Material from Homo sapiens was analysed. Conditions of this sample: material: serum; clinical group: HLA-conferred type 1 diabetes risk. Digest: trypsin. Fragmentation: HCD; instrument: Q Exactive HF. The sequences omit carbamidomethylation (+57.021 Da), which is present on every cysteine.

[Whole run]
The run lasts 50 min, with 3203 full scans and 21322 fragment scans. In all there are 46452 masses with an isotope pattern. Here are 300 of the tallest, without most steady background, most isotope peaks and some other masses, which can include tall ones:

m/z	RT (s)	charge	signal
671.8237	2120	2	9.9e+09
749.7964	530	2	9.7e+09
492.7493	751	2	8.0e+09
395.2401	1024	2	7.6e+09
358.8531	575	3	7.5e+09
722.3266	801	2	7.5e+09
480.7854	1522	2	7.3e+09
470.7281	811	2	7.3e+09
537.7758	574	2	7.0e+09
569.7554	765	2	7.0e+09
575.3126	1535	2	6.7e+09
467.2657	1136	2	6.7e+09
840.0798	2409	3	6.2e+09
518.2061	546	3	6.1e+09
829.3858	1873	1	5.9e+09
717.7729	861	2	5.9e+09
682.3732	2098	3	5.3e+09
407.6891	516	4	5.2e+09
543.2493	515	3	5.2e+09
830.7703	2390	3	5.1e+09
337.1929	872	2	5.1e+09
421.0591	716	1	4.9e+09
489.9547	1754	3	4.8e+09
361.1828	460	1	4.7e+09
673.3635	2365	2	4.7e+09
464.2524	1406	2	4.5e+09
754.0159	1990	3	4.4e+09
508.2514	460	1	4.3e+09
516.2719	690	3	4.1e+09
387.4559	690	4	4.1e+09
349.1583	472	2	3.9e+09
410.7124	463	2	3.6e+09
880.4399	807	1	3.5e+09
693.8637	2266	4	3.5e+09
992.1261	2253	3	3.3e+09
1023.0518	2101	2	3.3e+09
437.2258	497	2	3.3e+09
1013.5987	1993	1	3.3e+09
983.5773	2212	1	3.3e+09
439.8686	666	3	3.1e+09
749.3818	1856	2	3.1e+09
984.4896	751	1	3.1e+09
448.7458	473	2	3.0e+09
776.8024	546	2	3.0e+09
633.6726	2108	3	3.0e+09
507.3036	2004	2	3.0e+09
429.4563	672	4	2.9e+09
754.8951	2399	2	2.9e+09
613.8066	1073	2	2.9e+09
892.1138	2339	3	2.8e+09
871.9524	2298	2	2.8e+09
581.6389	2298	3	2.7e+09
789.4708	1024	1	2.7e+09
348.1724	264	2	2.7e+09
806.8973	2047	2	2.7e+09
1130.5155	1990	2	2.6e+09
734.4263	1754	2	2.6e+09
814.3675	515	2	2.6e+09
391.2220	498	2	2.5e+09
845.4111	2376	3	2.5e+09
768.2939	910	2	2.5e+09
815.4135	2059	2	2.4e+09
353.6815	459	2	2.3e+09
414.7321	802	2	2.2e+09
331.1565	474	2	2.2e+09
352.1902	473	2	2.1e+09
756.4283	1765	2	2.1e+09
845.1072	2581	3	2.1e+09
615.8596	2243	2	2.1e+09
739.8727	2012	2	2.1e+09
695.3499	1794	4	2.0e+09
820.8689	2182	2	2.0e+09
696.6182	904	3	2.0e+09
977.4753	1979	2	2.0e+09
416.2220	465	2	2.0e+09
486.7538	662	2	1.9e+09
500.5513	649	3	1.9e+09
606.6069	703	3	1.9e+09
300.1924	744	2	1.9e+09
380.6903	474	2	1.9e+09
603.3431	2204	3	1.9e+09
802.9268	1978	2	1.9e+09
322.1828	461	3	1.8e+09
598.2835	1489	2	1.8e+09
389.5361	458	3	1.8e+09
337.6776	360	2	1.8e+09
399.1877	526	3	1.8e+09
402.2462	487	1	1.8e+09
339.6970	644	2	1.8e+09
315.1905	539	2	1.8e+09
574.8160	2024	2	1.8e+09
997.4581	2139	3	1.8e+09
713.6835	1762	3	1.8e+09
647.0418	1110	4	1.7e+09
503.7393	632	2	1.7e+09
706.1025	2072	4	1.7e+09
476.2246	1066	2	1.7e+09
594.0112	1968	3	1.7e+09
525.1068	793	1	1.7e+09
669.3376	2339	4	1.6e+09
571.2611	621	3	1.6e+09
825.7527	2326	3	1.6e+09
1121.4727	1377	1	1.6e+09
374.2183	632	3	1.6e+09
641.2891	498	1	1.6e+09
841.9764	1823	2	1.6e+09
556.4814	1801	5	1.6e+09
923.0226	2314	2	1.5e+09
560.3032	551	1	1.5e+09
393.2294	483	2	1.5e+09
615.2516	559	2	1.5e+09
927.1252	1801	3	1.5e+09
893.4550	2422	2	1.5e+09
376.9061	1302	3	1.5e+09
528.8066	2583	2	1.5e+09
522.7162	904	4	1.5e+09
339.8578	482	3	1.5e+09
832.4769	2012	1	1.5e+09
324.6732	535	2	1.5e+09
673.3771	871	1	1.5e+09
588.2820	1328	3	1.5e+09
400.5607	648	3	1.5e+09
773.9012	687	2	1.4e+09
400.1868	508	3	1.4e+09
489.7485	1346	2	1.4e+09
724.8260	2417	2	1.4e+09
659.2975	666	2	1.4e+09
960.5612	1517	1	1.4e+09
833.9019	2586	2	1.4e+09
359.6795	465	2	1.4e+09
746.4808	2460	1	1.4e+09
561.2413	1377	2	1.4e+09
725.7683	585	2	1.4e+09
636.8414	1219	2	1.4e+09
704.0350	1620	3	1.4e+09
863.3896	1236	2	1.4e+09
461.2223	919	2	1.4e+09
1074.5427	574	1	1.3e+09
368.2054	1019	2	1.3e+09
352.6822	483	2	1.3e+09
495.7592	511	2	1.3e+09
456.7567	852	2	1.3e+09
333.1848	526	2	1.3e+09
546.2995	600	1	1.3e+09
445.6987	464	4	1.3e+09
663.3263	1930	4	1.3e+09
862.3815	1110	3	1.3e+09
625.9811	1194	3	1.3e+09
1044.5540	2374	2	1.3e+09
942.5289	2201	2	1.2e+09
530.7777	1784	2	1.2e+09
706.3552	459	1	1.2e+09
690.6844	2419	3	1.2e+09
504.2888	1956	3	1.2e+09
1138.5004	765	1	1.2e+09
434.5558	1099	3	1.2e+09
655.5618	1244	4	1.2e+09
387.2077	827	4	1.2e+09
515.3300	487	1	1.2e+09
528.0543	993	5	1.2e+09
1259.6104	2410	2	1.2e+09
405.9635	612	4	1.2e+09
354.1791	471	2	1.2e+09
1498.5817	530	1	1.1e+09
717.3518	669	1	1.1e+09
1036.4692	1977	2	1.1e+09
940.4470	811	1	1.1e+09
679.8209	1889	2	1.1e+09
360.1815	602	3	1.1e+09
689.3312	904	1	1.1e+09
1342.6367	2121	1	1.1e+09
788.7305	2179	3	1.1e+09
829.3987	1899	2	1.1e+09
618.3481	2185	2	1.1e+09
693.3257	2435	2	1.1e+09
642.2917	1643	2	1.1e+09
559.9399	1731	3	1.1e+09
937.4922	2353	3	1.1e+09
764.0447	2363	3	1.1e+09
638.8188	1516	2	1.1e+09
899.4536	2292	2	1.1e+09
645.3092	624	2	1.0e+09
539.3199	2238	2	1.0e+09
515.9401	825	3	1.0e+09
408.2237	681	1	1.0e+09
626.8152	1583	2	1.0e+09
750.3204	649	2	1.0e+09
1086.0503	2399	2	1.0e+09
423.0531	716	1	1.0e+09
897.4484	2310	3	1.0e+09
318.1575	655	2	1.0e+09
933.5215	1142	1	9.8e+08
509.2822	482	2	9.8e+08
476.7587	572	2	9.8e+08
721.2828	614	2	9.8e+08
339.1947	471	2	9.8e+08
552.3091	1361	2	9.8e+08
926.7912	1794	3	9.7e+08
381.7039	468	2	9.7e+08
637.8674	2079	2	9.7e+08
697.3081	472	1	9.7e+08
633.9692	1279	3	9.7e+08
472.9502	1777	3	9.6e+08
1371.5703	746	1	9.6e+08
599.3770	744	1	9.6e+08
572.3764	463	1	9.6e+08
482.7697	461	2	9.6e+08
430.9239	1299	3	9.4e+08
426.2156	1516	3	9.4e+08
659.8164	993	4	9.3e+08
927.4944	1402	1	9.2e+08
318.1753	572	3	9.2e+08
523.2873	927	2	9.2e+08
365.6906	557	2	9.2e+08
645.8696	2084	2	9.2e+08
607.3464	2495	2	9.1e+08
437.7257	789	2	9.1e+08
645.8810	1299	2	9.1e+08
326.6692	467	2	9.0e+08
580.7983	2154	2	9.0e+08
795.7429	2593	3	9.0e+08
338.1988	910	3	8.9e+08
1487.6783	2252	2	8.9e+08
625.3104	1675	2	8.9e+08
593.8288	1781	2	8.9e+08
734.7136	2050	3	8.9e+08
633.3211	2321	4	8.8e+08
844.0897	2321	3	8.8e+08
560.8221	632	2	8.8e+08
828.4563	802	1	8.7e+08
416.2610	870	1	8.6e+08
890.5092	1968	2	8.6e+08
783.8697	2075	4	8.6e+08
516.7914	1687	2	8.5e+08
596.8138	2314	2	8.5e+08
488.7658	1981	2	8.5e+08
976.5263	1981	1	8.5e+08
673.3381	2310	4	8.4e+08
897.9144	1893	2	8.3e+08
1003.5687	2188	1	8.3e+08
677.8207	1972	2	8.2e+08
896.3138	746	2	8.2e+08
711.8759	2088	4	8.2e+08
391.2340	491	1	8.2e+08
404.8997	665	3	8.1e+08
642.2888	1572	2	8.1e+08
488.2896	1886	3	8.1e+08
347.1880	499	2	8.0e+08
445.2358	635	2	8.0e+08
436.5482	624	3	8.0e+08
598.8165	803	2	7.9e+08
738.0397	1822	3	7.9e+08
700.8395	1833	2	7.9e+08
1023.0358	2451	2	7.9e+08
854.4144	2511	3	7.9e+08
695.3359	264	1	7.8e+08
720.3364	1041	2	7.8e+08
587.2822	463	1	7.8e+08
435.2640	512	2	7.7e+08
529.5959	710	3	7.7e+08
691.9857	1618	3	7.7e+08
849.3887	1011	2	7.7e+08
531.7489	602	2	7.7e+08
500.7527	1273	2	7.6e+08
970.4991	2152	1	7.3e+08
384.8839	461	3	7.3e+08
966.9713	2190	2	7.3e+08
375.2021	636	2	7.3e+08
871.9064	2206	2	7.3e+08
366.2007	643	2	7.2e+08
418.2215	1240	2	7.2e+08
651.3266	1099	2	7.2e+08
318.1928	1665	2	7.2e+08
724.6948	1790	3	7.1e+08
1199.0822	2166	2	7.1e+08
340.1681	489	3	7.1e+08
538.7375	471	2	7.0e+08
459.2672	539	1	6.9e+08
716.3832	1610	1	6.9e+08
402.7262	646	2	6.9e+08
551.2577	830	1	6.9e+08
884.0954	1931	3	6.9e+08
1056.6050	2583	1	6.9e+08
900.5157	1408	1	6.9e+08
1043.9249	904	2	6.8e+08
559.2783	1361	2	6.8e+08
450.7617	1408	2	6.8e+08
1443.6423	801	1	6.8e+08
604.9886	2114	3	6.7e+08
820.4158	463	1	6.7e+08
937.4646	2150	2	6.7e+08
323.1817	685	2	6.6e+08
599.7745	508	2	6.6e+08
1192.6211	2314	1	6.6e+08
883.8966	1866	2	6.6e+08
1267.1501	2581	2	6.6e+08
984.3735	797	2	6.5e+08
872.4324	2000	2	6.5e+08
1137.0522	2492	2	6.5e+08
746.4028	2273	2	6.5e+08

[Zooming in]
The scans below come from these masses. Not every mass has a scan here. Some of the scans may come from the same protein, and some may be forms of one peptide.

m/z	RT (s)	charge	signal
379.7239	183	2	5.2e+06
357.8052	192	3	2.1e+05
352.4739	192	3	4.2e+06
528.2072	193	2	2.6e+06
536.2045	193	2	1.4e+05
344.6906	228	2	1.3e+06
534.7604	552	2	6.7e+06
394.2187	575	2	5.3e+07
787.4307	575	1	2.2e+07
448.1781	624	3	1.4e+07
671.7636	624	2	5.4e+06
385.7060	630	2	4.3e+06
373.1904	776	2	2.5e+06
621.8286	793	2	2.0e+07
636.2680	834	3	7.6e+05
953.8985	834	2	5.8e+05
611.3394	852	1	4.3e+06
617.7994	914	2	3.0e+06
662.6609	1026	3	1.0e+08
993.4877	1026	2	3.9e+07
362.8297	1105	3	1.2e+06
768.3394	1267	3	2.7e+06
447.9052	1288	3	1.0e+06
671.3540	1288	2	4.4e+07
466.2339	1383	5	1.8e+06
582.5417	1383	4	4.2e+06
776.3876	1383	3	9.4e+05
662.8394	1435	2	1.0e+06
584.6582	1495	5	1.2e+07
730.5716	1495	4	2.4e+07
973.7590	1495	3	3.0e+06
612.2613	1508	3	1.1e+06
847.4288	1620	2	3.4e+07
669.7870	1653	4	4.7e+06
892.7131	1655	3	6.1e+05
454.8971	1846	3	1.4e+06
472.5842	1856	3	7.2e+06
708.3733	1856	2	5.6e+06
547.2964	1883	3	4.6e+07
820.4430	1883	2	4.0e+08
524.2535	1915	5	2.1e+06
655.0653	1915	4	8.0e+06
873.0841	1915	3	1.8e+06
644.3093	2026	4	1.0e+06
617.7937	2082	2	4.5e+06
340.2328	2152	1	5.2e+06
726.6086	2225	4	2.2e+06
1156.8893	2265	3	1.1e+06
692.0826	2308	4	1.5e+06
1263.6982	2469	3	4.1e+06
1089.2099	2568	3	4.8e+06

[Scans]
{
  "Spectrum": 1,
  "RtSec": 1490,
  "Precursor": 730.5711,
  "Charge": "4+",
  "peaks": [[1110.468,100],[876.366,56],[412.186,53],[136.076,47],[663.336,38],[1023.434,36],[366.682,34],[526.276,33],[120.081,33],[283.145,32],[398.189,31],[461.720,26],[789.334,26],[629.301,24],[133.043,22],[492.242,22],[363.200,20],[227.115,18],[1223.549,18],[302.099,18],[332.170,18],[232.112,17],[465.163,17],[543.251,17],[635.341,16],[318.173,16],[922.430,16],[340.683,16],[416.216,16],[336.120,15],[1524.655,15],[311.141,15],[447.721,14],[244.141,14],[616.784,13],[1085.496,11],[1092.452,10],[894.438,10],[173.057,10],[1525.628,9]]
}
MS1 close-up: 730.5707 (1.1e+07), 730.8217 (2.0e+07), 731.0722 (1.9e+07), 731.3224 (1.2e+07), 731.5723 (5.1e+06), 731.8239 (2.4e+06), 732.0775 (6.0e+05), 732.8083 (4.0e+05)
Matches:
1. SRPANHCVYFYGDEISFSCHETSR: 0.99
Peak identities:
y3 363.20
y4 492.24
y5 629.30
y6 789.33
y7 876.37
y8 1023.43
y9 1110.47
y10 1223.55
y13 1524.66
b2 244.14
b5 526.28
b6 663.34
b6++ 332.17
b7++ 412.19
b8 922.43
b8++ 461.72
b9 1085.50
b9++ 543.25
b10++ 616.78
y9-H2O 1092.45
b2-NH3 227.12
a6 635.34
a8 894.44
internal GD 173.06
internal YF-CO 283.15
internal GDE 302.10
internal YF 311.14
internal YGD 336.12
internal YGDE 465.16
F immonium 120.08
C(cam) immonium 133.04
Y immonium 136.08

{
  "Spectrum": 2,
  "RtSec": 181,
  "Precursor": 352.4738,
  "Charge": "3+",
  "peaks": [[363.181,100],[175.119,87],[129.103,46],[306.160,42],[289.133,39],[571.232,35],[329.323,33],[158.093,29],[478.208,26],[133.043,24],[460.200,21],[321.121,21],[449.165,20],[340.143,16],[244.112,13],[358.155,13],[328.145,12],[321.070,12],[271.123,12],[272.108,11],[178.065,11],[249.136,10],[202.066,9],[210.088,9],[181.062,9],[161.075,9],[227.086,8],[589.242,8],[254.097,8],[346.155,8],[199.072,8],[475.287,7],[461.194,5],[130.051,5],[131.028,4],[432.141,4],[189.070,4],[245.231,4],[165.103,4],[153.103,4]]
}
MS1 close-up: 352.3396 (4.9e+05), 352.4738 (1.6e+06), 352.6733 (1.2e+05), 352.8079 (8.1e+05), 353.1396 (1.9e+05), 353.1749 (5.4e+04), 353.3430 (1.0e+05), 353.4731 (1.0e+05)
Matches:
1. KCCEDGMR: 0.99
Peak identities:
y1 175.12
y2 306.16
y3 363.18
y4 478.21
b2 289.13
b3 449.17
y1-NH3 158.09
y3-NH3 346.16
y4-H2O 460.20
y5-H2O 589.24
b2-H2O 271.12
b2-NH3 272.11
b3-NH3 432.14
internal GM-CO 161.08
internal GM 189.07
internal CC 321.07
C(cam) immonium 133.04

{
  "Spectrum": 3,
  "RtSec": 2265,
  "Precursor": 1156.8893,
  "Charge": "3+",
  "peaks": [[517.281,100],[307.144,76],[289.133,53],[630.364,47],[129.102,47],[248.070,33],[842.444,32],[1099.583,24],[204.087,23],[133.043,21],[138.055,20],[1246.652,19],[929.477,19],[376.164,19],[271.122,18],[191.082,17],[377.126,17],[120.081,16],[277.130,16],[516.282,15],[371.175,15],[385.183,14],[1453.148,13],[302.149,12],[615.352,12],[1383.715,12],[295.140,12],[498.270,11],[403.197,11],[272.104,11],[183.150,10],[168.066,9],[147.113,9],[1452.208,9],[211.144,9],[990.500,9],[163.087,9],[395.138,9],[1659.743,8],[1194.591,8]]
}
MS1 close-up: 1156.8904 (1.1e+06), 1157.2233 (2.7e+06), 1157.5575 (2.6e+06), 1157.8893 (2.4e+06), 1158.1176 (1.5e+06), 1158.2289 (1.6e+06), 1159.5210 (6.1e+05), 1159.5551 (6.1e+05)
Matches: no reliable match

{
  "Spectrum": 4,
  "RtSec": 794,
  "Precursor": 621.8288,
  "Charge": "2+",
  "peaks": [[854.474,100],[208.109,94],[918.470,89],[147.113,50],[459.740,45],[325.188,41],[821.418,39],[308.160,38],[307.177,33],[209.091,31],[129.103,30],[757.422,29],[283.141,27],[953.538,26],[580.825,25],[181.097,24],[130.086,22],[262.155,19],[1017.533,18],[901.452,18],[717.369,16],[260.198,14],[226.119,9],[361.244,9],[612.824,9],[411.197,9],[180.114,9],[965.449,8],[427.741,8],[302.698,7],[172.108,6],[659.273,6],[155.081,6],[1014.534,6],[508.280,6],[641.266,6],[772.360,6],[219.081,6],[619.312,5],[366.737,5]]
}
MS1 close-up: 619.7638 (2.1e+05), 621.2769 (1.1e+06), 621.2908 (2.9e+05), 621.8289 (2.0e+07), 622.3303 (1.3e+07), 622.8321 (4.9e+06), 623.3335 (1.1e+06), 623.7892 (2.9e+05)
Matches:
1. QPVPGQQM[+15.9949]TLK: 0.99
Peak identities:
y1 147.11
y2 260.20
y3 361.24
y4 508.28
y7 821.42
y8 918.47
y8++ 459.74
y9 1017.53
b2 226.12
b3 325.19
y1-H2O 129.10
y1-NH3 130.09
y5-NH3 619.31
y7-CH4SO 757.42
y8-CH4SO 854.47
y8-NH3 901.45
y8-CH4SO++ 427.74
y9-CH4SO 953.54
b2-H2O 208.11
b2-NH3 209.09
b3-H2O 307.18
b3-NH3 308.16
b7-H2O 717.37
b9-H2O 965.45
prec-H2O++ 612.82
internal PG 155.08
internal PGQ 283.14
internal PGQQ 411.20

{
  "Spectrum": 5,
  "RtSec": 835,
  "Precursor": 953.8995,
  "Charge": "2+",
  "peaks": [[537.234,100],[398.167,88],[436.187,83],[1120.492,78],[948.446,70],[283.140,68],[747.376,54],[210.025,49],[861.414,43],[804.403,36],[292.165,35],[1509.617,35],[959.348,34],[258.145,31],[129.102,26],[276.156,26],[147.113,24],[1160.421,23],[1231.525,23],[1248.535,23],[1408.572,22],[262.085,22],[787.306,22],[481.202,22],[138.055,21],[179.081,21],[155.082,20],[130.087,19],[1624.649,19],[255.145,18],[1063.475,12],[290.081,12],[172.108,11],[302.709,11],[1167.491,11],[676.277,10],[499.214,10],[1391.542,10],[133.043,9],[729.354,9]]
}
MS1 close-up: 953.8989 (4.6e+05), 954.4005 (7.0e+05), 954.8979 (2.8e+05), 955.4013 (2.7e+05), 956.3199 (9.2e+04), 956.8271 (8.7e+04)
Matches:
1. PGQDTCQGDSGGPLTCEK: 0.99
Peak identities:
y1 147.11
y2 276.16
y3 436.19
y4 537.23
y6 747.38
y7 804.40
y8 861.41
y9 948.45
y10 1063.48
y11 1120.49
y12 1248.54
y13 1408.57
y14 1509.62
y15 1624.65
b2 155.08
b3 283.14
b4 398.17
b5 499.21
b7 787.31
b9 959.35
b12 1160.42
y1-H2O 129.10
y1-NH3 130.09
y2-H2O 258.15
y6-H2O 729.35
y12-NH3 1231.53
y13-NH3 1391.54
b5-H2O 481.20
a3 255.15
internal TC 262.09
internal CE 290.08
C(cam) immonium 133.04

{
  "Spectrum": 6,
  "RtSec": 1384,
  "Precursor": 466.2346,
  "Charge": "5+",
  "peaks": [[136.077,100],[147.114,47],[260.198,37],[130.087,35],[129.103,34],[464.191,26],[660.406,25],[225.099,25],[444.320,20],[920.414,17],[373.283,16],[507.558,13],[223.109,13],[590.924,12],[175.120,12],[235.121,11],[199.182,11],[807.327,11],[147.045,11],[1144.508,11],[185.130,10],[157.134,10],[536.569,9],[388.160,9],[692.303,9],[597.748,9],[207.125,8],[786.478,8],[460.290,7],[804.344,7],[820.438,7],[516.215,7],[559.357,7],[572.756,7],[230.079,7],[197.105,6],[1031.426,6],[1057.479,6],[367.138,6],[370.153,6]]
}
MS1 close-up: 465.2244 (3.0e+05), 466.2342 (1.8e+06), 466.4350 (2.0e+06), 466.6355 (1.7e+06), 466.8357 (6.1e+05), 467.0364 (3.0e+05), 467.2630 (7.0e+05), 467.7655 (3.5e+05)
Matches:
1. YSHYNERDEIPHNDIALLK: 0.90
Peak identities:
y1 147.11
y2 260.20
y3 373.28
y4 444.32
y7 786.48
b3 388.16
b9++ 597.75
b14+++ 590.92
y1-H2O 129.10
y1-NH3 130.09
b3-H2O 370.15
a2 223.11
internal IA-CO 157.13
internal IA 185.13
internal SH-CO 197.11
internal PH-CO 207.13
internal SH 225.10
internal ND 230.08
internal PH 235.12
internal HND 367.14
internal PHND 464.19
Y immonium 136.08

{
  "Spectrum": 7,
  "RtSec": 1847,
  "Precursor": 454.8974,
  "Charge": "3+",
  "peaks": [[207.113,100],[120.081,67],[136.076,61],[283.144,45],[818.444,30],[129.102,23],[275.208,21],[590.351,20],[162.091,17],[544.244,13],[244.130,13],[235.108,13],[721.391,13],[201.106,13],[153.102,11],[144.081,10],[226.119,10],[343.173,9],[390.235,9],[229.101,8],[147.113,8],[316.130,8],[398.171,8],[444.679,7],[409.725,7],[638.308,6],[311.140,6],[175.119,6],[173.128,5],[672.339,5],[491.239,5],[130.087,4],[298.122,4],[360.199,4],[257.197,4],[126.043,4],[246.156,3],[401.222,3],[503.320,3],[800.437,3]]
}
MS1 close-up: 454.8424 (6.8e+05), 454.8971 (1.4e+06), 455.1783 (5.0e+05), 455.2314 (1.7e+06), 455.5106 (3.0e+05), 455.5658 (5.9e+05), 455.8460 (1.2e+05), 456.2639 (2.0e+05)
Matches:
1. SFYFPMSIDKK: 0.99
Peak identities:
y1 147.11
y2 275.21
y3 390.24
y4 503.32
y5 590.35
y6 721.39
y7 818.44
y7++ 409.73
b2 235.11
b3 398.17
y1-H2O 129.10
y1-NH3 130.09
y2-H2O 257.20
y7-H2O 800.44
a2 207.11
internal PM-CO 201.11
internal PM 229.10
internal DK 244.13
internal FY-CO 283.14
internal PMS-H2O 298.12
internal FY 311.14
internal PMS 316.13
internal PMSID 544.24
internal PMSIDK 672.34
F immonium 120.08
Y immonium 136.08

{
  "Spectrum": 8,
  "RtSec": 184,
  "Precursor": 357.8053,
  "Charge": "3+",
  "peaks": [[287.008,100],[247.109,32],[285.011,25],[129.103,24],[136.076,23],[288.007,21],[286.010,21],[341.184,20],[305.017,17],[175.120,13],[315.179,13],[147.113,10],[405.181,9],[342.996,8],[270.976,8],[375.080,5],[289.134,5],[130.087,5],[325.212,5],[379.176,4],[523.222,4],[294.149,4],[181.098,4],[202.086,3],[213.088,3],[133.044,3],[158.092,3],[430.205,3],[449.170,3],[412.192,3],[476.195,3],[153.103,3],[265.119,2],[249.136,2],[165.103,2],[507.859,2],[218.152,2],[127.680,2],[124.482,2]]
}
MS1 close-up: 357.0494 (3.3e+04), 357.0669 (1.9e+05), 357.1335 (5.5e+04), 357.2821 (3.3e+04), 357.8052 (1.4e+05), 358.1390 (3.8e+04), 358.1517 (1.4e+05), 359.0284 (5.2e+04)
Compared with scan 2, this peptide measures about 15.99 Da heavier. The peaks in common include that scan's b2, b3 and y1. Shifted by that mass: scan 2's y3 to 379.18.
Matches:
1. KCCEDGM[+15.9949]R: 0.90
Peak identities:
y1 175.12
y3 379.18
b2 289.13
b3 449.17
y1-NH3 158.09
y3-CH4SO 315.18
y4-CH4SO 430.21
y4-H2O 476.20
C(cam) immonium 133.04

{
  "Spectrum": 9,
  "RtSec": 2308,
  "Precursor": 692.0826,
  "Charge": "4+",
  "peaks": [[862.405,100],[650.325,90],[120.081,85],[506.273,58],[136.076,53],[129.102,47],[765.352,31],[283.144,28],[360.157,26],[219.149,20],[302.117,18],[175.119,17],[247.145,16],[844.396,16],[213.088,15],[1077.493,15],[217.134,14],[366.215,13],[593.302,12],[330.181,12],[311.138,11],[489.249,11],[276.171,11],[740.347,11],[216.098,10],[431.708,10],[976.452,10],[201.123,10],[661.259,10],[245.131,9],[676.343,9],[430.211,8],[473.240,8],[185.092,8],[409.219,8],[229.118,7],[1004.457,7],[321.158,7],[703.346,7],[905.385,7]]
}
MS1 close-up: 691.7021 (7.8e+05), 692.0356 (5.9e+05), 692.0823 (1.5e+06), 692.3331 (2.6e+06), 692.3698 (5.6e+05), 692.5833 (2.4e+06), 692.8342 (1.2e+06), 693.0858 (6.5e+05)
Matches:
1. YFKPGM[+15.9949]PFDLMVFVTNPDGSPAYR: 0.80
2. YFKPGMPFDLM[+15.9949]VFVTNPDGSPAYR: 0.05
The peaks do not settle the modification site.
Peak identities (top candidate):
y1 175.12
y3 409.22
y4 506.27
y6 650.33
y7 765.35
y8 862.41
y8++ 431.71
y9 976.45
y10 1077.49
b2 311.14
b5 593.30
b6 740.35
y2-NH3 321.16
y4-NH3 489.25
y8-H2O 844.40
y13-NH3++ 703.35
b6-CH4SO 676.34
a2 283.14
internal SP 185.09
internal VT 201.12
internal PD 213.09
internal TN 216.10
internal VF-CO 219.15
internal DL 229.12
internal LM 245.13
internal VF 247.15
internal FK 276.17
internal PGM[+15.9949] 302.12
internal PFD 360.16
internal KPGM[+15.9949] 430.21
internal PFDL 473.24
F immonium 120.08
Y immonium 136.08

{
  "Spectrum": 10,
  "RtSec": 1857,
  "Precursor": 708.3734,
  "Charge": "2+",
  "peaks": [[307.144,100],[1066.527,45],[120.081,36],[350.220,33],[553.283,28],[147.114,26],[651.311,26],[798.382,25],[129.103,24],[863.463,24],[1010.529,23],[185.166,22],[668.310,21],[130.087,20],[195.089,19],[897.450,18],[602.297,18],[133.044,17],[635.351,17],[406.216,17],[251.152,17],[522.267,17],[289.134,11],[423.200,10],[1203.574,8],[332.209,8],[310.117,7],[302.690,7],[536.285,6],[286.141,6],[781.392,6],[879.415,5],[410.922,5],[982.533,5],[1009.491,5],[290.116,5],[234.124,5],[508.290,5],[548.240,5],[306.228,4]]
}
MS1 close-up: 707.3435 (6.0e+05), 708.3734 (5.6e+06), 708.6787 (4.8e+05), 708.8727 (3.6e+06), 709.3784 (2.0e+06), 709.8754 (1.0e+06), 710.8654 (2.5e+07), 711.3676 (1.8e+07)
Matches:
1. VLHGDLIDFVCK: 0.99
Peak identities:
y1 147.11
y2 307.14
y3 406.22
y4 553.28
y5 668.31
y6 781.39
y8 1009.49
y9 1066.53
y10 1203.57
y10++ 602.30
b3 350.22
b5 522.27
b6 635.35
b8 863.46
b9 1010.53
y1-H2O 129.10
y1-NH3 130.09
y2-H2O 289.13
y2-NH3 290.12
b3-H2O 332.21
a2 185.17
a9 982.53
internal HG 195.09
internal LH 251.15
internal GDL 286.14
internal HGD 310.12
internal LHGD 423.20
F immonium 120.08
C(cam) immonium 133.04

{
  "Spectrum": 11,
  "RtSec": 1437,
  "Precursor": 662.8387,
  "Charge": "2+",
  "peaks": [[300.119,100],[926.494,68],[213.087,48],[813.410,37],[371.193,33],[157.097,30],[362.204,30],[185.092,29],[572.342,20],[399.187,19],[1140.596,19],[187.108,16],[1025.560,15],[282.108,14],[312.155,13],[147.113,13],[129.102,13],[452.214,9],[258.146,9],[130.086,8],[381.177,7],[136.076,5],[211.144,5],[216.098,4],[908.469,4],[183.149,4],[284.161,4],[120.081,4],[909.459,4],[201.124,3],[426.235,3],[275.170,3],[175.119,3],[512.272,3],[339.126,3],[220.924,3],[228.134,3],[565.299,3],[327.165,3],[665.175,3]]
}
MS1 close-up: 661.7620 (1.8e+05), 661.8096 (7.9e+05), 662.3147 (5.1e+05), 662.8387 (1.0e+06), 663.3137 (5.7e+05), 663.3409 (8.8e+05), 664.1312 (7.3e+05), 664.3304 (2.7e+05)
Matches:
1. SPDVIN[-17.0265]GSPISQK: 0.70
2. other: 0.30
Peak identities:
y1 147.11
y2 275.17
y3 362.20
y5 572.34
y8 813.41
y9 926.49
y10 1025.56
y11 1140.60
b2 185.09
b3 300.12
b4 399.19
b5 512.27
y1-H2O 129.10
y1-NH3 130.09
y2-NH3 258.15
y9-NH3 909.46
b3-H2O 282.11
b4-H2O 381.18
a2 157.10
a4 371.19
internal PI-CO 183.15
internal IS 201.12
internal PI 211.14
internal PD 213.09
internal SQ 216.10
internal PDV 312.16
internal PISQ 426.24

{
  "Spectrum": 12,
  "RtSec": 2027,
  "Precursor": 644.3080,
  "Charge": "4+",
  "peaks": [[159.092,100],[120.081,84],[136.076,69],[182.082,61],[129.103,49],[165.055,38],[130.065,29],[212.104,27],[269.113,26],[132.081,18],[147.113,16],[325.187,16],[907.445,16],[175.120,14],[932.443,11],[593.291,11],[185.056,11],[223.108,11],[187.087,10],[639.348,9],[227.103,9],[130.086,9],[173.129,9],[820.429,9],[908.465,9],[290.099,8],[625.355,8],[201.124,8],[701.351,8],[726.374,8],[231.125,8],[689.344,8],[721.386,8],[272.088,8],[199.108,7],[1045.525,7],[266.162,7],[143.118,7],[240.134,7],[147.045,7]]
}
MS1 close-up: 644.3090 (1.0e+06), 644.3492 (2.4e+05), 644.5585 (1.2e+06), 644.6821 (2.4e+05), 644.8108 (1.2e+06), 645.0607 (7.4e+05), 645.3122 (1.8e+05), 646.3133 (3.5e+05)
Matches:
1. KHYLM[+15.9949]WGLSSDFWGEKPNLSY: 0.80
2. KHYLMW[+15.9949]GLSSDFWGEKPNLSY: 0.05
The peaks do not settle the modification site.
Peak identities (top candidate):
y1 182.08
y2 269.11
y5 593.29
y6 721.39
y8 907.45
b2 266.16
b5 689.34
b7 932.44
b8 1045.53
internal LS-CO 173.13
internal LS 201.12
internal PN 212.10
internal SSD-H2O 272.09
internal SSD 290.10
internal PNL 325.19
F immonium 120.08
Y immonium 136.08
W immonium 159.09

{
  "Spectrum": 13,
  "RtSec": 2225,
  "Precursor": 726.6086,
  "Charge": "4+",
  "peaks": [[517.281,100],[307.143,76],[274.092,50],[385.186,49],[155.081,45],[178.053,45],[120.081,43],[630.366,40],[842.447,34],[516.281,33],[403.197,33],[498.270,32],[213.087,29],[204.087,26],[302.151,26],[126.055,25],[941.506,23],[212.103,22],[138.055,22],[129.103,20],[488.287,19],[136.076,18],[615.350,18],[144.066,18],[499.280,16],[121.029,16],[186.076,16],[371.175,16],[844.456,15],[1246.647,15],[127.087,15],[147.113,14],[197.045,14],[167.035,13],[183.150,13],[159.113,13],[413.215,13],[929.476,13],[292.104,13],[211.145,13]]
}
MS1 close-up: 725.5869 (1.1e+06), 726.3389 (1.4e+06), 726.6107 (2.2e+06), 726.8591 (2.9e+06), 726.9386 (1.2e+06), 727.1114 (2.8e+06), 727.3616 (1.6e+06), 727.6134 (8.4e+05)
Matches:
1. PGFTIVGPNSVQCYHFGLSPDLPICK: 0.90
Peak identities:
y1 147.11
y2 307.14
y4 517.28
y5 630.37
y7 842.45
y8 929.48
y11 1246.65
b2 155.08
b3 302.15
b4 403.20
b5 516.28
b6 615.35
y1-H2O 129.10
y7-NH3++ 413.22
b4-H2O 385.19
b5-H2O 498.27
a2 127.09
a5 488.29
internal LP-CO 183.15
internal LP 211.15
internal PN 212.10
internal PD 213.09
internal PIC 371.18
F immonium 120.08
Y immonium 136.08

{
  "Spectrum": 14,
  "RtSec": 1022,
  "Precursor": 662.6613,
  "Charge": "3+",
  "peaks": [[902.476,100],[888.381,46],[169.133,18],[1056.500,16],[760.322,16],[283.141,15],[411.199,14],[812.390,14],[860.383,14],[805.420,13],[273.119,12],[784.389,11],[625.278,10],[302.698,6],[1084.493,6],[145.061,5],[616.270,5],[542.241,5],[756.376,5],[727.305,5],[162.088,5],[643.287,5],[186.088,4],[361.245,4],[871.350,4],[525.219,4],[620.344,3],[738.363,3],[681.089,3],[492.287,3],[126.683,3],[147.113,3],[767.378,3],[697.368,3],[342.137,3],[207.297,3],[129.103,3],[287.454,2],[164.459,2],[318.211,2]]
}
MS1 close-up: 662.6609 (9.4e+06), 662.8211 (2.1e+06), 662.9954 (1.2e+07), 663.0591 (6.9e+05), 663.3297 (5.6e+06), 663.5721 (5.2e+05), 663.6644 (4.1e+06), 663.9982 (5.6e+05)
Matches:
1. SGQSEDRQPVPGQQMTLK: 0.99
Peak identities:
y1 147.11
y3 361.25
y4 492.29
y5 620.34
y7 805.42
y8 902.48
b2 145.06
b3 273.12
b7 760.32
b8 888.38
b10 1084.49
y1-H2O 129.10
b4-H2O 342.14
b8-NH3 871.35
a8 860.38
a10 1056.50
internal GQ 186.09
internal PGQ 283.14
internal PGQQ 411.20
internal PGQQM 542.24
internal PGQQMT 643.29

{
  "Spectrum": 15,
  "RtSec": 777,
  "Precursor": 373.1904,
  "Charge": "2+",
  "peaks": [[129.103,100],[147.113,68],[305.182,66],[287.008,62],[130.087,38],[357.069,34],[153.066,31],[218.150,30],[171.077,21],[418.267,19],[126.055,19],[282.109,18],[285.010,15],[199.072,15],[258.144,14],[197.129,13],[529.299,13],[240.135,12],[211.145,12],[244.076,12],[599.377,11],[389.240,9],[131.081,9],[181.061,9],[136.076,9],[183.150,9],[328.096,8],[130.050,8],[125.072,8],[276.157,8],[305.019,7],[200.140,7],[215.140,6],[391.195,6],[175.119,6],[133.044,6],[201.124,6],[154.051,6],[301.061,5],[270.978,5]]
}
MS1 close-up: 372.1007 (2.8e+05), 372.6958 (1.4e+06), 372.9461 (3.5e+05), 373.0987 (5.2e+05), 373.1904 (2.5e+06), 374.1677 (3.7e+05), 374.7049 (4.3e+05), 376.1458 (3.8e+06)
Matches:
1. [-17.0265]-QSELSAK: 0.99
Peak identities:
y1 147.11
y2 218.15
y3 305.18
y4 418.27
b2 199.07
y1-H2O 129.10
y1-NH3 130.09
y2-H2O 200.14
y2-NH3 201.12
y5-H2O 529.30
b2-H2O 181.06
a2 171.08

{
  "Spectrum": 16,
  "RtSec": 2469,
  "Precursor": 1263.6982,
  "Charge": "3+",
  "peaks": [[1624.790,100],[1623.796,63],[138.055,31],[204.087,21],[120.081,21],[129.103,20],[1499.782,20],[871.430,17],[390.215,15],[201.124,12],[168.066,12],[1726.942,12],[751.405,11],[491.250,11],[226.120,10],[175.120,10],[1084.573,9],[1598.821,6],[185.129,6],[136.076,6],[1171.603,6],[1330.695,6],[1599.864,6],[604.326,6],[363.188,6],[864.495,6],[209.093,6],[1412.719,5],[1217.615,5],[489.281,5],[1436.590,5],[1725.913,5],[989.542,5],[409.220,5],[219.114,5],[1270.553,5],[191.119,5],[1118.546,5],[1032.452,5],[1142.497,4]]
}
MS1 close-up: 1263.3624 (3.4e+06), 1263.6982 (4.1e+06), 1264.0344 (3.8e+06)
Matches:
1. NKFVTVQATFGTQVVEKVVLVSLQSGYLFIQTDK selected as M+2: 0.90
Peak identities:
y3 363.19
y4 491.25
y5 604.33
y6 751.41
y7 864.50
y9 1084.57
y10 1171.60
y12 1412.72
y13 1499.78
y14 1598.82
b3 390.22
b4 489.28
b9 989.54
y1-H2O 129.10
b2-NH3 226.12
F immonium 120.08
Y immonium 136.08

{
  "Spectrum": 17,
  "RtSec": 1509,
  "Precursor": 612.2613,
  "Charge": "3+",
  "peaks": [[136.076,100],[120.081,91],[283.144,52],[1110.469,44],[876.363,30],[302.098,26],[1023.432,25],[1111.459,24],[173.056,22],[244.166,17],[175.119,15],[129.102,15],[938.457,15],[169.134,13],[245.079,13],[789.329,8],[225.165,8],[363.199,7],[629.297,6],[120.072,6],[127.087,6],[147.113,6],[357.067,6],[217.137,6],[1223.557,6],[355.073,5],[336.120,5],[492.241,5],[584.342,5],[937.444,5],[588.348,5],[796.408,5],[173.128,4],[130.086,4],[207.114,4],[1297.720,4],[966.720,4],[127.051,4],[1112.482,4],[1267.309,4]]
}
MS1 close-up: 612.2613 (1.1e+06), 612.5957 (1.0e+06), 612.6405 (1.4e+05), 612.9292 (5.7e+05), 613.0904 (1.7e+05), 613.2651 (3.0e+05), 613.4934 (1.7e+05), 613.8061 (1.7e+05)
Relative to scan 1, this peptide measures about 1084.49 Da lighter. The peaks in common include that scan's y3, y4, y5, y6, y7, y8, y9 and y10.
Matches:
1. FYGDEISFSCHETSR: 0.99
Peak identities:
y1 175.12
y3 363.20
y4 492.24
y5 629.30
y6 789.33
y7 876.36
y8 1023.43
y9 1110.47
y10 1223.56
a2 283.14
internal GD 173.06
internal DE 245.08
internal GDE 302.10
internal YGD 336.12
F immonium 120.08
Y immonium 136.08

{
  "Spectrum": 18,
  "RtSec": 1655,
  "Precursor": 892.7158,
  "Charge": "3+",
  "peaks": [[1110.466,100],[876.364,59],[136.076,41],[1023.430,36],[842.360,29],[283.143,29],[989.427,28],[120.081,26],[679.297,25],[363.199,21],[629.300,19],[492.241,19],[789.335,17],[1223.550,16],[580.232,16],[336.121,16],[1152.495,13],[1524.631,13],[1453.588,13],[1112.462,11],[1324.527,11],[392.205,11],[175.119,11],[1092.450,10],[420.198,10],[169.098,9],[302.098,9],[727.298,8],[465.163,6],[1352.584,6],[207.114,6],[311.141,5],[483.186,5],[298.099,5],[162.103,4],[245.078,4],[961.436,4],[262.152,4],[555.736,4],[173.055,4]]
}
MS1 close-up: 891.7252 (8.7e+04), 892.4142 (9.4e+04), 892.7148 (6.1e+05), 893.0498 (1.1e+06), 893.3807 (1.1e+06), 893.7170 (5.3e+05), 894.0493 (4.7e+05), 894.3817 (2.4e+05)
Against scan 1, the neutral mass is about 243.13 Da lighter. The peaks in common include that scan's y4, y5, y6, y7, y8, y9, y10 and y13. Moved by the same mass: scan 1's b5 to 283.14 (b3 here), b6 to 420.20 (b4 here), b8 to 679.30 (b6 here), b9 to 842.36 (b7 here).
Matches:
1. PANHCVYFYGDEISFSCHETSR: 0.99
Peak identities:
y1 175.12
y2 262.15
y3 363.20
y4 492.24
y5 629.30
y6 789.34
y7 876.36
y8 1023.43
y9 1110.47
y9++ 555.74
y10 1223.55
y11 1352.58
y13 1524.63
b2 169.10
b3 283.14
b4 420.20
b5 580.23
b6 679.30
b7 842.36
b8 989.43
b9 1152.50
b11 1324.53
b12 1453.59
b12++ 727.30
y9-H2O 1092.45
a4 392.21
a8 961.44
internal GD 173.06
internal DE 245.08
internal HC 298.10
internal GDE 302.10
internal YF 311.14
internal YGD 336.12
internal YGDE 465.16
internal FYGD 483.19
F immonium 120.08
Y immonium 136.08

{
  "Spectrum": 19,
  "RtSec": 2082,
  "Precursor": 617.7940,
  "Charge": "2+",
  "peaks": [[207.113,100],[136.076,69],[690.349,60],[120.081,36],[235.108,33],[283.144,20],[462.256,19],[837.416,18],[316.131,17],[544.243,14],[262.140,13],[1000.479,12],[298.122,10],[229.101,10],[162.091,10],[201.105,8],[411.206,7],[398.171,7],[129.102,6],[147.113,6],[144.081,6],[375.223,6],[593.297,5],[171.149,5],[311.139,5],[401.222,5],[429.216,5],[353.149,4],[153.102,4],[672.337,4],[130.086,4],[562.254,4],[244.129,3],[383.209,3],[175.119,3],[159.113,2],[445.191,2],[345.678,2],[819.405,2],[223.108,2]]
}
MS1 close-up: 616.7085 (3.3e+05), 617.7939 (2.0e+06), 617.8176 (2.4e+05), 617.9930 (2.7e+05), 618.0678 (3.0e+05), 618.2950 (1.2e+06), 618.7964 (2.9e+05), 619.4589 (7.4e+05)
Against scan 7, this peptide measures about 128.10 Da lighter. The peaks in common include that scan's b2, b3 and y1. Shifted by that mass: that scan's y3 to 262.14 (y2 here), y4 to 375.22 (y3 here), y5 to 462.26 (y4 here), y6 to 593.30 (y5 here), y7 to 690.35 (y6 here).
Matches:
1. SFYFPMSIDK: 0.99
Peak identities:
y1 147.11
y2 262.14
y3 375.22
y4 462.26
y5 593.30
y6 690.35
y6++ 345.68
y7 837.42
y8 1000.48
b2 235.11
b3 398.17
y1-H2O 129.10
y1-NH3 130.09
y2-H2O 244.13
y6-H2O 672.34
y7-H2O 819.41
a2 207.11
internal PM-CO 201.11
internal PM 229.10
internal FY-CO 283.14
internal PMS-H2O 298.12
internal FY 311.14
internal PMS 316.13
internal PMSI 429.22
internal PMSID 544.24
F immonium 120.08
Y immonium 136.08

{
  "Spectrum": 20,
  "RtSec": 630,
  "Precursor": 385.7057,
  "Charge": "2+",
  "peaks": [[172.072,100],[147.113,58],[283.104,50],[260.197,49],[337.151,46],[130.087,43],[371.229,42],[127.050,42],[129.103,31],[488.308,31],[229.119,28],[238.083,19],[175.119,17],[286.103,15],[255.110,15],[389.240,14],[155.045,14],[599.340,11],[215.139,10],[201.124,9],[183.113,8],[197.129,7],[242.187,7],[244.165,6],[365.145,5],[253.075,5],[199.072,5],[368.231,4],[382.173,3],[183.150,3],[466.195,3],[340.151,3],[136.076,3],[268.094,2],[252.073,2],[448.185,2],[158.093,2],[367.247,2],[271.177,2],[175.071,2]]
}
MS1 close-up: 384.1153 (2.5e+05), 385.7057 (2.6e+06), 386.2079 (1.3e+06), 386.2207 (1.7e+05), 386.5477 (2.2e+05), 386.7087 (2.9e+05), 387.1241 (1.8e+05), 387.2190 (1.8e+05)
Matches:
1. N[-17.0265]GQVEIK: 0.40
2. NGQ[-17.0265]VEIK: 0.35
3. other: 0.25
The peaks do not settle the modification site.
Peak identities (top candidate):
y1 147.11
y2 260.20
y3 389.24
y4 488.31
b2 155.05
b3 283.10
b4 382.17
y1-H2O 129.10
y1-NH3 130.09
y2-H2O 242.19
y3-H2O 371.23
y5-NH3 599.34
b4-NH3 365.15
a2 127.05
a3 255.11
internal VE-CO 201.12
internal VE 229.12

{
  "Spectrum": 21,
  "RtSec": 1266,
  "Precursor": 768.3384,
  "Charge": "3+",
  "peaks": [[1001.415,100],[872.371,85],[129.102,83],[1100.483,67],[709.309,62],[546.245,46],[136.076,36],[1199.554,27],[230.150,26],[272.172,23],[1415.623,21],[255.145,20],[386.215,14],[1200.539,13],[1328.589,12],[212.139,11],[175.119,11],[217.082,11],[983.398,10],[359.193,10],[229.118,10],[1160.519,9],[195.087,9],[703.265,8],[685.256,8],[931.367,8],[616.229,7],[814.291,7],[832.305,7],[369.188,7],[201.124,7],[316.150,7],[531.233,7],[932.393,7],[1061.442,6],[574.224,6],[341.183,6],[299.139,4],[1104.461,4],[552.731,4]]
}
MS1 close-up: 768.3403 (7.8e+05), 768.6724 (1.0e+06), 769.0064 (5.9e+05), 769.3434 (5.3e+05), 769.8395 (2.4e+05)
Matches: no confident match

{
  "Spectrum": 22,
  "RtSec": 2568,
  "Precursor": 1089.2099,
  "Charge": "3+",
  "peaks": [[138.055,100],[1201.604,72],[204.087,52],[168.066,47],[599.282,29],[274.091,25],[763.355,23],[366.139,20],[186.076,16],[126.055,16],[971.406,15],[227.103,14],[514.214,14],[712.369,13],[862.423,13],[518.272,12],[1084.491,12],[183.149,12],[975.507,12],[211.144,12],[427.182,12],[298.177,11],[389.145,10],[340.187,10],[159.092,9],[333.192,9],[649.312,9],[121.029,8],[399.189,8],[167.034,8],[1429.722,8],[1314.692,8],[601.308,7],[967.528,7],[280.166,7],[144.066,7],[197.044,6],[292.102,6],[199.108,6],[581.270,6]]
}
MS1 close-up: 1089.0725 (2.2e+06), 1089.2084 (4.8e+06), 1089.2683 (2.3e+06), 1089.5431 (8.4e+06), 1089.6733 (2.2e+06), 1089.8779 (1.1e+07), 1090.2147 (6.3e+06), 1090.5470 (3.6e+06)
Matches:
1. [-17.0265]-QDSLSSQNQLGVLPLSWDIPELVNMGQWK: 0.90
Peak identities:
y2 333.19
y4 518.27
y5 649.31
y6 763.36
y7 862.42
y8 975.51
y10 1201.60
y10++ 601.31
y11 1314.69
y12 1429.72
b4 427.18
b5 514.21
b9 971.41
b10 1084.49
a4 399.19
internal PLS-H2O 280.17
internal PLS 298.18
internal IPE 340.19
internal SWD 389.15
internal PLSWD 599.28
internal PLSWDI 712.37
W immonium 159.09

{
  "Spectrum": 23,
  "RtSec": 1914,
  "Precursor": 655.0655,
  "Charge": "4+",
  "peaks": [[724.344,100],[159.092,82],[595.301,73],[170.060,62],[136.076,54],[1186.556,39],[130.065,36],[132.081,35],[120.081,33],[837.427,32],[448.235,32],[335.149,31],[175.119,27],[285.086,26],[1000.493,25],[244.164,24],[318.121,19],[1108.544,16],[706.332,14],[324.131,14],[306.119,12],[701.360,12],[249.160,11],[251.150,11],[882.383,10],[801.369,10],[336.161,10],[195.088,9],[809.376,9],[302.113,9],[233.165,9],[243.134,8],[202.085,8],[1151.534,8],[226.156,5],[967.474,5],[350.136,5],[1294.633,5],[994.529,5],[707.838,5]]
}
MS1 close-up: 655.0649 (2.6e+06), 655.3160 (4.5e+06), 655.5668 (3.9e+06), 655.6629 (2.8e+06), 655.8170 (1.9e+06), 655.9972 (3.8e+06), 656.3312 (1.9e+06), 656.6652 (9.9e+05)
Matches:
1. WDFDNRPHILHGEYIEFICR: 0.99
Peak identities:
y1 175.12
y2 335.15
y3 448.24
y4 595.30
y5 724.34
y6 837.43
y7 1000.49
y9 1186.56
b2 302.11
b10 1294.63
b13++ 809.38
y2-NH3 318.12
y5-H2O 706.33
b11-NH3++ 707.84
internal HG 195.09
internal IE 243.13
internal HI 251.15
internal HGE-H2O 306.12
internal HGE 324.13
internal GEY 350.14
F immonium 120.08
Y immonium 136.08
W immonium 159.09

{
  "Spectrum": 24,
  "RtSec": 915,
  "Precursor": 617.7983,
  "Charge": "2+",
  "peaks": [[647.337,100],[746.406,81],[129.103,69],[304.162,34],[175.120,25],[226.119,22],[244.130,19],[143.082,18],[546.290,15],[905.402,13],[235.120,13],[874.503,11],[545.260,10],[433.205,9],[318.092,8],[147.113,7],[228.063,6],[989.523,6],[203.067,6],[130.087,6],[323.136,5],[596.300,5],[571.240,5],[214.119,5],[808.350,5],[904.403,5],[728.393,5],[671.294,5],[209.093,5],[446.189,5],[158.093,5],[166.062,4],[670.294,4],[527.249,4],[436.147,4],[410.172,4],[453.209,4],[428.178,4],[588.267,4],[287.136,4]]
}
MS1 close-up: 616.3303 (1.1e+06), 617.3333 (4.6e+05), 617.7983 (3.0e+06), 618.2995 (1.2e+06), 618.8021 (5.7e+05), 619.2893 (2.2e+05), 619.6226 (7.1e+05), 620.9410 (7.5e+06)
Matches:
1. [+43.0058]-SDDKVTLEER: 0.90
Peak identities:
y1 175.12
y2 304.16
y3 433.21
y4 546.29
y5 647.34
y6 746.41
y7 874.50
y8 989.52
b5 588.27
y1-NH3 158.09
y2-NH3 287.14
y6-H2O 728.39
b2-H2O 228.06
b5-NH3 571.24
b6-H2O 671.29
internal DK 244.13

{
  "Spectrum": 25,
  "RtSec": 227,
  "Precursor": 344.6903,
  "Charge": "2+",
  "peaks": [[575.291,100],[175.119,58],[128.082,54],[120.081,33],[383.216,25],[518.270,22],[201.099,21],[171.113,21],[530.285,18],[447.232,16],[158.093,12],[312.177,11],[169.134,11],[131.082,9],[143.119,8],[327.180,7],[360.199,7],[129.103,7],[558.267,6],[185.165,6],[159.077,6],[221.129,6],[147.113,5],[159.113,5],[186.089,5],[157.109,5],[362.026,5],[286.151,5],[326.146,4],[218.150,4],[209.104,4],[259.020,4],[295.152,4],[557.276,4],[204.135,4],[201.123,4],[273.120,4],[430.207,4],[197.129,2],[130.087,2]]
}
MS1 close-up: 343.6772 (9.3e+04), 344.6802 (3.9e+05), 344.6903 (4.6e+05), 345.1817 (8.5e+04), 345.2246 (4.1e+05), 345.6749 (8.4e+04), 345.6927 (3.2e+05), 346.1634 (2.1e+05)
Matches:
1. IGASGQR: 0.99
Peak identities:
y1 175.12
y3 360.20
y4 447.23
y5 518.27
y6 575.29
b2 171.11
y1-H2O 157.11
y1-NH3 158.09
y2-NH3 286.15
y4-NH3 430.21
y6-H2O 557.28
y6-NH3 558.27
a2 143.12
internal AS-CO 131.08
internal AS 159.08
internal GQ 186.09
internal SGQ 273.12

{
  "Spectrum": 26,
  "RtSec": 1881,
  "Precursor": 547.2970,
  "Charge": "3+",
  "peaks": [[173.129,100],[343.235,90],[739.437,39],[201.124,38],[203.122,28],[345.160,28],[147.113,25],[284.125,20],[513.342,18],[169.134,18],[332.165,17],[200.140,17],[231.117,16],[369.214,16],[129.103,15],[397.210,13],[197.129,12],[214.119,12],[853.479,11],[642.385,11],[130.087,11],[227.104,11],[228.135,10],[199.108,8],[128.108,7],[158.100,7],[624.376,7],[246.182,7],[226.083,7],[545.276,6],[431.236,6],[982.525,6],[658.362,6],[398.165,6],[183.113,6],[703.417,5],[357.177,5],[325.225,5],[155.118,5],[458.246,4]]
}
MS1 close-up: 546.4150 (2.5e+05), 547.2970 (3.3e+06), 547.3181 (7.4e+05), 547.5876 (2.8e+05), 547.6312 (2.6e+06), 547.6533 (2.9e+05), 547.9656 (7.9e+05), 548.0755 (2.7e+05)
Matches:
1. TVMVNIENPEGIPVK: 0.99
Peak identities:
y1 147.11
y2 246.18
y3 343.24
y5 513.34
y6 642.39
y7 739.44
y8 853.48
y9 982.53
b2 201.12
b3 332.17
b4 431.24
b5 545.28
b6 658.36
y1-H2O 129.10
y1-NH3 130.09
y3-H2O 325.23
y6-H2O 624.38
b2-H2O 183.11
a2 173.13
internal PV-CO 169.13
internal PV 197.13
internal PE-CO 199.11
internal NI-CO 200.14
internal VM-CO 203.12
internal VN 214.12
internal PE 227.10
internal NI 228.14
internal VM 231.12
internal PEG 284.13
internal MVN 345.16
internal NIE 357.18
internal PEGI 397.21
internal NPEG 398.17
internal MVNI 458.25

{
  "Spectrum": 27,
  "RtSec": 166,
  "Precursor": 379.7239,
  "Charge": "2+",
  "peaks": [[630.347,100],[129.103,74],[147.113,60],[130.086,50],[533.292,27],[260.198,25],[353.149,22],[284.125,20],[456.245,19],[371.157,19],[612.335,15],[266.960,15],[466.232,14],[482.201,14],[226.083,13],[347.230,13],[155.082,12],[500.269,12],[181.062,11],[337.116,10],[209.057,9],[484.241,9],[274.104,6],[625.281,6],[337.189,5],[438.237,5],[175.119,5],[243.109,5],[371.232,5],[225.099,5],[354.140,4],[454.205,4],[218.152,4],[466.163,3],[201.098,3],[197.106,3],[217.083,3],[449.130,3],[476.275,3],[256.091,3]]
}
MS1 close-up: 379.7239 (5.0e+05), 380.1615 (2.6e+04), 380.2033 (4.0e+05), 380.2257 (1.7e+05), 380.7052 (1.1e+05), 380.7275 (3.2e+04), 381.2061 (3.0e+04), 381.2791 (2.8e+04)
Matches:
1. KPGESLK: 0.99
Peak identities:
y1 147.11
y2 260.20
y3 347.23
y4 476.28
y5 533.29
y6 630.35
b6 612.34
y1-H2O 129.10
y1-NH3 130.09
internal PG 155.08
internal ES 217.08
internal GES-H2O 256.09
internal GES 274.10
internal PGE 284.13
internal PGES 371.16
internal PGESL 484.24

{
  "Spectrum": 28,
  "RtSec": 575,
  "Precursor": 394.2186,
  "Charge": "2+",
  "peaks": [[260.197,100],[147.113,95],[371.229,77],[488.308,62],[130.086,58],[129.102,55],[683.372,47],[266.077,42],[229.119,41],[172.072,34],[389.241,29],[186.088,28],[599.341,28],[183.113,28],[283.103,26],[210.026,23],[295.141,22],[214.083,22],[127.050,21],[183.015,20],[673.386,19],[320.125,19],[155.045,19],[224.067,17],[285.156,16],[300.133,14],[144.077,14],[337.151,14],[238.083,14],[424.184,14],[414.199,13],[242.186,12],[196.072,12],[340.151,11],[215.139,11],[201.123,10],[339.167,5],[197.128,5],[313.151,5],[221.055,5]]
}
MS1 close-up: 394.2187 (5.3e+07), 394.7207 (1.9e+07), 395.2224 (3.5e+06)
Matches:
1. NGQVEIK: 0.99
Peak identities:
y1 147.11
y2 260.20
y3 389.24
y4 488.31
y6 673.39
b2 172.07
b3 300.13
y1-H2O 129.10
y1-NH3 130.09
y2-H2O 242.19
y3-H2O 371.23
y5-NH3 599.34
b2-NH3 155.05
b3-NH3 283.10
a2 144.08
internal GQ 186.09
internal VE-CO 201.12
internal VE 229.12
internal GQV 285.16
internal GQVE 414.20

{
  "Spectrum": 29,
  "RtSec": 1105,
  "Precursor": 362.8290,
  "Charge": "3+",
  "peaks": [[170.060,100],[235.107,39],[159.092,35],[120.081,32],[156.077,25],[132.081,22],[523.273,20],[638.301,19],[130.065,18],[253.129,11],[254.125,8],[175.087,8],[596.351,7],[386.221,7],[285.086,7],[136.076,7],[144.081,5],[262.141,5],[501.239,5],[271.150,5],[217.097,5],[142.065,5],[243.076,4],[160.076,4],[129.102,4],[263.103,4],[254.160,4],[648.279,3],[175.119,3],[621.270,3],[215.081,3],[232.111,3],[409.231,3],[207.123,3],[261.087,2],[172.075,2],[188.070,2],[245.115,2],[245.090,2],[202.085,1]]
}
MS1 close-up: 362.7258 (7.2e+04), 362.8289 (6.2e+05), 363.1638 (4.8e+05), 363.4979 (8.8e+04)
Matches:
1. WDFDNRPH: 0.99
Peak identities:
y1 156.08
y2 253.13
y3 409.23
y4 523.27
y4++ 262.14
y5 638.30
y5-NH3 621.27
F immonium 120.08
W immonium 159.09

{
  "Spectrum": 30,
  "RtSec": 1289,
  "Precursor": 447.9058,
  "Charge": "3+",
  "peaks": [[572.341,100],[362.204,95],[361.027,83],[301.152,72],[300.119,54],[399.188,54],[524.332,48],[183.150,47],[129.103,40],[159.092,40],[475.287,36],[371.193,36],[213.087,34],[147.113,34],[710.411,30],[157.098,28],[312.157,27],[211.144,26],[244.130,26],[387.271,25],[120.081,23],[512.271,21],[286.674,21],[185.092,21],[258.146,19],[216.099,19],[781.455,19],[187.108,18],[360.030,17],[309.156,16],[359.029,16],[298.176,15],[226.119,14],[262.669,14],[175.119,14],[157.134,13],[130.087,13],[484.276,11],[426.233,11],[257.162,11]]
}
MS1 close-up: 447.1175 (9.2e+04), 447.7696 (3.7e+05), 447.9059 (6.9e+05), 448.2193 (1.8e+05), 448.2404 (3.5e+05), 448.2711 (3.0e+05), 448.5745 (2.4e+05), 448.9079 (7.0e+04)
Matches:
1. SPDVINGSPISQK: 0.99
Peak identities:
y1 147.11
y3 362.20
y4 475.29
y5 572.34
y5++ 286.67
b2 185.09
b3 300.12
b4 399.19
b5 512.27
y1-H2O 129.10
y1-NH3 130.09
y2-H2O 257.16
y2-NH3 258.15
a2 157.10
a4 371.19
a5 484.28
internal SPI 298.18
internal PDV 312.16
internal PISQ 426.23

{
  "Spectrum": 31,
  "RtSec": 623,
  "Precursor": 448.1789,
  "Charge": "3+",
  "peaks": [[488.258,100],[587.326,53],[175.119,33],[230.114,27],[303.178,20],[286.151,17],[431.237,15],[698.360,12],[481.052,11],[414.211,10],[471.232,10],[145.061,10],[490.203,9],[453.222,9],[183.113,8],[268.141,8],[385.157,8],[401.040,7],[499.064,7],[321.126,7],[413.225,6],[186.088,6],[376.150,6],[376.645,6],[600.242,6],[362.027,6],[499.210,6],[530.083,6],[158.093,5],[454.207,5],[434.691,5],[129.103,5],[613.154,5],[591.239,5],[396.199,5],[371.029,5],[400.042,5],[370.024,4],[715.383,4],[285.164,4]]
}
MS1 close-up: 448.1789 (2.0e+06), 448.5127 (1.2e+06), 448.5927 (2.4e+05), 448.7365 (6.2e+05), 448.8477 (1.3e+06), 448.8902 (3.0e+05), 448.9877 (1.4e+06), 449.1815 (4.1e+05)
Matches:
1. SGSDEVQVGQQR, carrying an iron(III) ion in place of three protons (+52.911 Da) at an undetermined site: 0.90
Peak identities:
y1 175.12
y2 303.18
y3 431.24
y4 488.26
y5 587.33
y6 715.38
b2 145.06
y1-NH3 158.09
y2-NH3 286.15
y3-H2O 413.23
y3-NH3 414.21
y4-NH3 471.23
y6-NH3 698.36
internal GQ 186.09

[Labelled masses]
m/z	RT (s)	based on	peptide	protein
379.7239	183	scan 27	KPGESLK	IGHV5-51
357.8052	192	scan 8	KCCEDGM[+15.9949]R	C3
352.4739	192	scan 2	KCCEDGMR	C3
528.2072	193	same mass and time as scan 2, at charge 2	KCCEDGMR	C3
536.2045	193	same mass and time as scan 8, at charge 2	KCCEDGM[+15.9949]R	C3
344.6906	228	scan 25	IGASGQR	C3
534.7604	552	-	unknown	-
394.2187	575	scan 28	NGQVEIK	C4BPA
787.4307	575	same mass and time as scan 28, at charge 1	NGQVEIK	C4BPA
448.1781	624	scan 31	SGSDEVQVGQQR with an iron(III) ion in place of three protons (+52.911 Da) (unlocalised)	C3
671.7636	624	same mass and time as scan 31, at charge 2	SGSDEVQVGQQR with an iron(III) ion in place of three protons (+52.911 Da); the site is not settled	C3
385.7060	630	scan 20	N[-17.0265]GQVEIK (only a guess)	C4BPA, if the peptide is right
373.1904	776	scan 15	[-17.0265]-QSELSAK	APOC1
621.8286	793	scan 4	QPVPGQQM[+15.9949]TLK	C3
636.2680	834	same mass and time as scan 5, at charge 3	PGQDTCQGDSGGPLTCEK	HABP2
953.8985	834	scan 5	PGQDTCQGDSGGPLTCEK	HABP2
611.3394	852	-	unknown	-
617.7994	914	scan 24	[+43.0058]-SDDKVTLEER	C3
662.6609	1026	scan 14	SGQSEDRQPVPGQQMTLK	C3
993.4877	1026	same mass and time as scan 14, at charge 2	SGQSEDRQPVPGQQMTLK	C3
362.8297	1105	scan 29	WDFDNRPH	F13B
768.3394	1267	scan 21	unknown	-
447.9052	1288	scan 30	SPDVINGSPISQK	CFH
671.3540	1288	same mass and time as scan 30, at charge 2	SPDVINGSPISQK	CFH
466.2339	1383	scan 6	YSHYNERDEIPHNDIALLK	HABP2
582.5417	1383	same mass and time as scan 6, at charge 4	YSHYNERDEIPHNDIALLK	HABP2
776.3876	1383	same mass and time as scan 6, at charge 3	YSHYNERDEIPHNDIALLK	HABP2
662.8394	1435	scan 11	SPDVIN[-17.0265]GSPISQK (uncertain)	CFH, if the peptide is right
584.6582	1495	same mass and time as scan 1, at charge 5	SRPANHCVYFYGDEISFSCHETSR	C4BPA
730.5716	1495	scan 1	SRPANHCVYFYGDEISFSCHETSR	C4BPA
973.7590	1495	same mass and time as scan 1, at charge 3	SRPANHCVYFYGDEISFSCHETSR	C4BPA
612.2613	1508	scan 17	FYGDEISFSCHETSR	C4BPA
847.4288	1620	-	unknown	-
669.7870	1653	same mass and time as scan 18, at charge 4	PANHCVYFYGDEISFSCHETSR	C4BPA
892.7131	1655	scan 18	PANHCVYFYGDEISFSCHETSR	C4BPA
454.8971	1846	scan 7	SFYFPMSIDKK	F13B
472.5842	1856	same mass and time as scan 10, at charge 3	VLHGDLIDFVCK	F13B
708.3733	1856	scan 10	VLHGDLIDFVCK	F13B
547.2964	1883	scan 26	TVMVNIENPEGIPVK	C3
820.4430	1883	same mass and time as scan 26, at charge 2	TVMVNIENPEGIPVK	C3
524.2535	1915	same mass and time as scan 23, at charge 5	WDFDNRPHILHGEYIEFICR	F13B
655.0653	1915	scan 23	WDFDNRPHILHGEYIEFICR	F13B
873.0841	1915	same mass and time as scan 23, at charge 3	WDFDNRPHILHGEYIEFICR	F13B
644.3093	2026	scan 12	KHYLM[+15.9949]WGLSSDFWGEKPNLSY (site uncertain)	C3
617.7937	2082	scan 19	SFYFPMSIDK	F13B
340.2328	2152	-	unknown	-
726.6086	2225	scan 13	PGFTIVGPNSVQCYHFGLSPDLPICK	CFH
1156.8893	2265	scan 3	unknown	-
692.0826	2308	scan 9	YFKPGM[+15.9949]PFDLMVFVTNPDGSPAYR (site uncertain)	C3
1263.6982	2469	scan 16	NKFVTVQATFGTQVVEKVVLVSLQSGYLFIQTDK selected as M+2	C3
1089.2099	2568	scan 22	[-17.0265]-QDSLSSQNQLGVLPLSWDIPELVNMGQWK	C3

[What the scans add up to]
- Scans 1, 17, 18 and 28: 4 peptides of C4b-binding protein alpha chain (C4BPA, P04003). These scans cover residues 121-127 and 381-404 of its 597 residues. Scan 20 may belong here too.
- Scans 2, 4, 8, 9, 12, 14, 16, 22, 24, 25, 26 and 31: 11 peptides of Complement C3 (C3, P01024). These scans cover residues 103-136, 162-205, 363-386, 538-544, 567-584, 692-699, 1523-1532, 1571-1582 and 1600-1620 of its 1663 residues.
- Scans 5 and 6: 2 peptides of Factor VII-activating protease (HABP2, Q14520). These scans cover residues 398-416 and 500-517 of its 560 residues.
- Scans 7, 10, 19, 23 and 29: 5 peptides of Coagulation factor XIII B chain (F13B, P05160). These scans cover residues 44-54, 476-487 and 598-617 of its 661 residues.
- Scans 13 and 30: 2 peptides of Complement factor H (CFH, P08603). These scans cover residues 212-224 and 599-624 of its 1231 residues. Scan 11 may belong here too.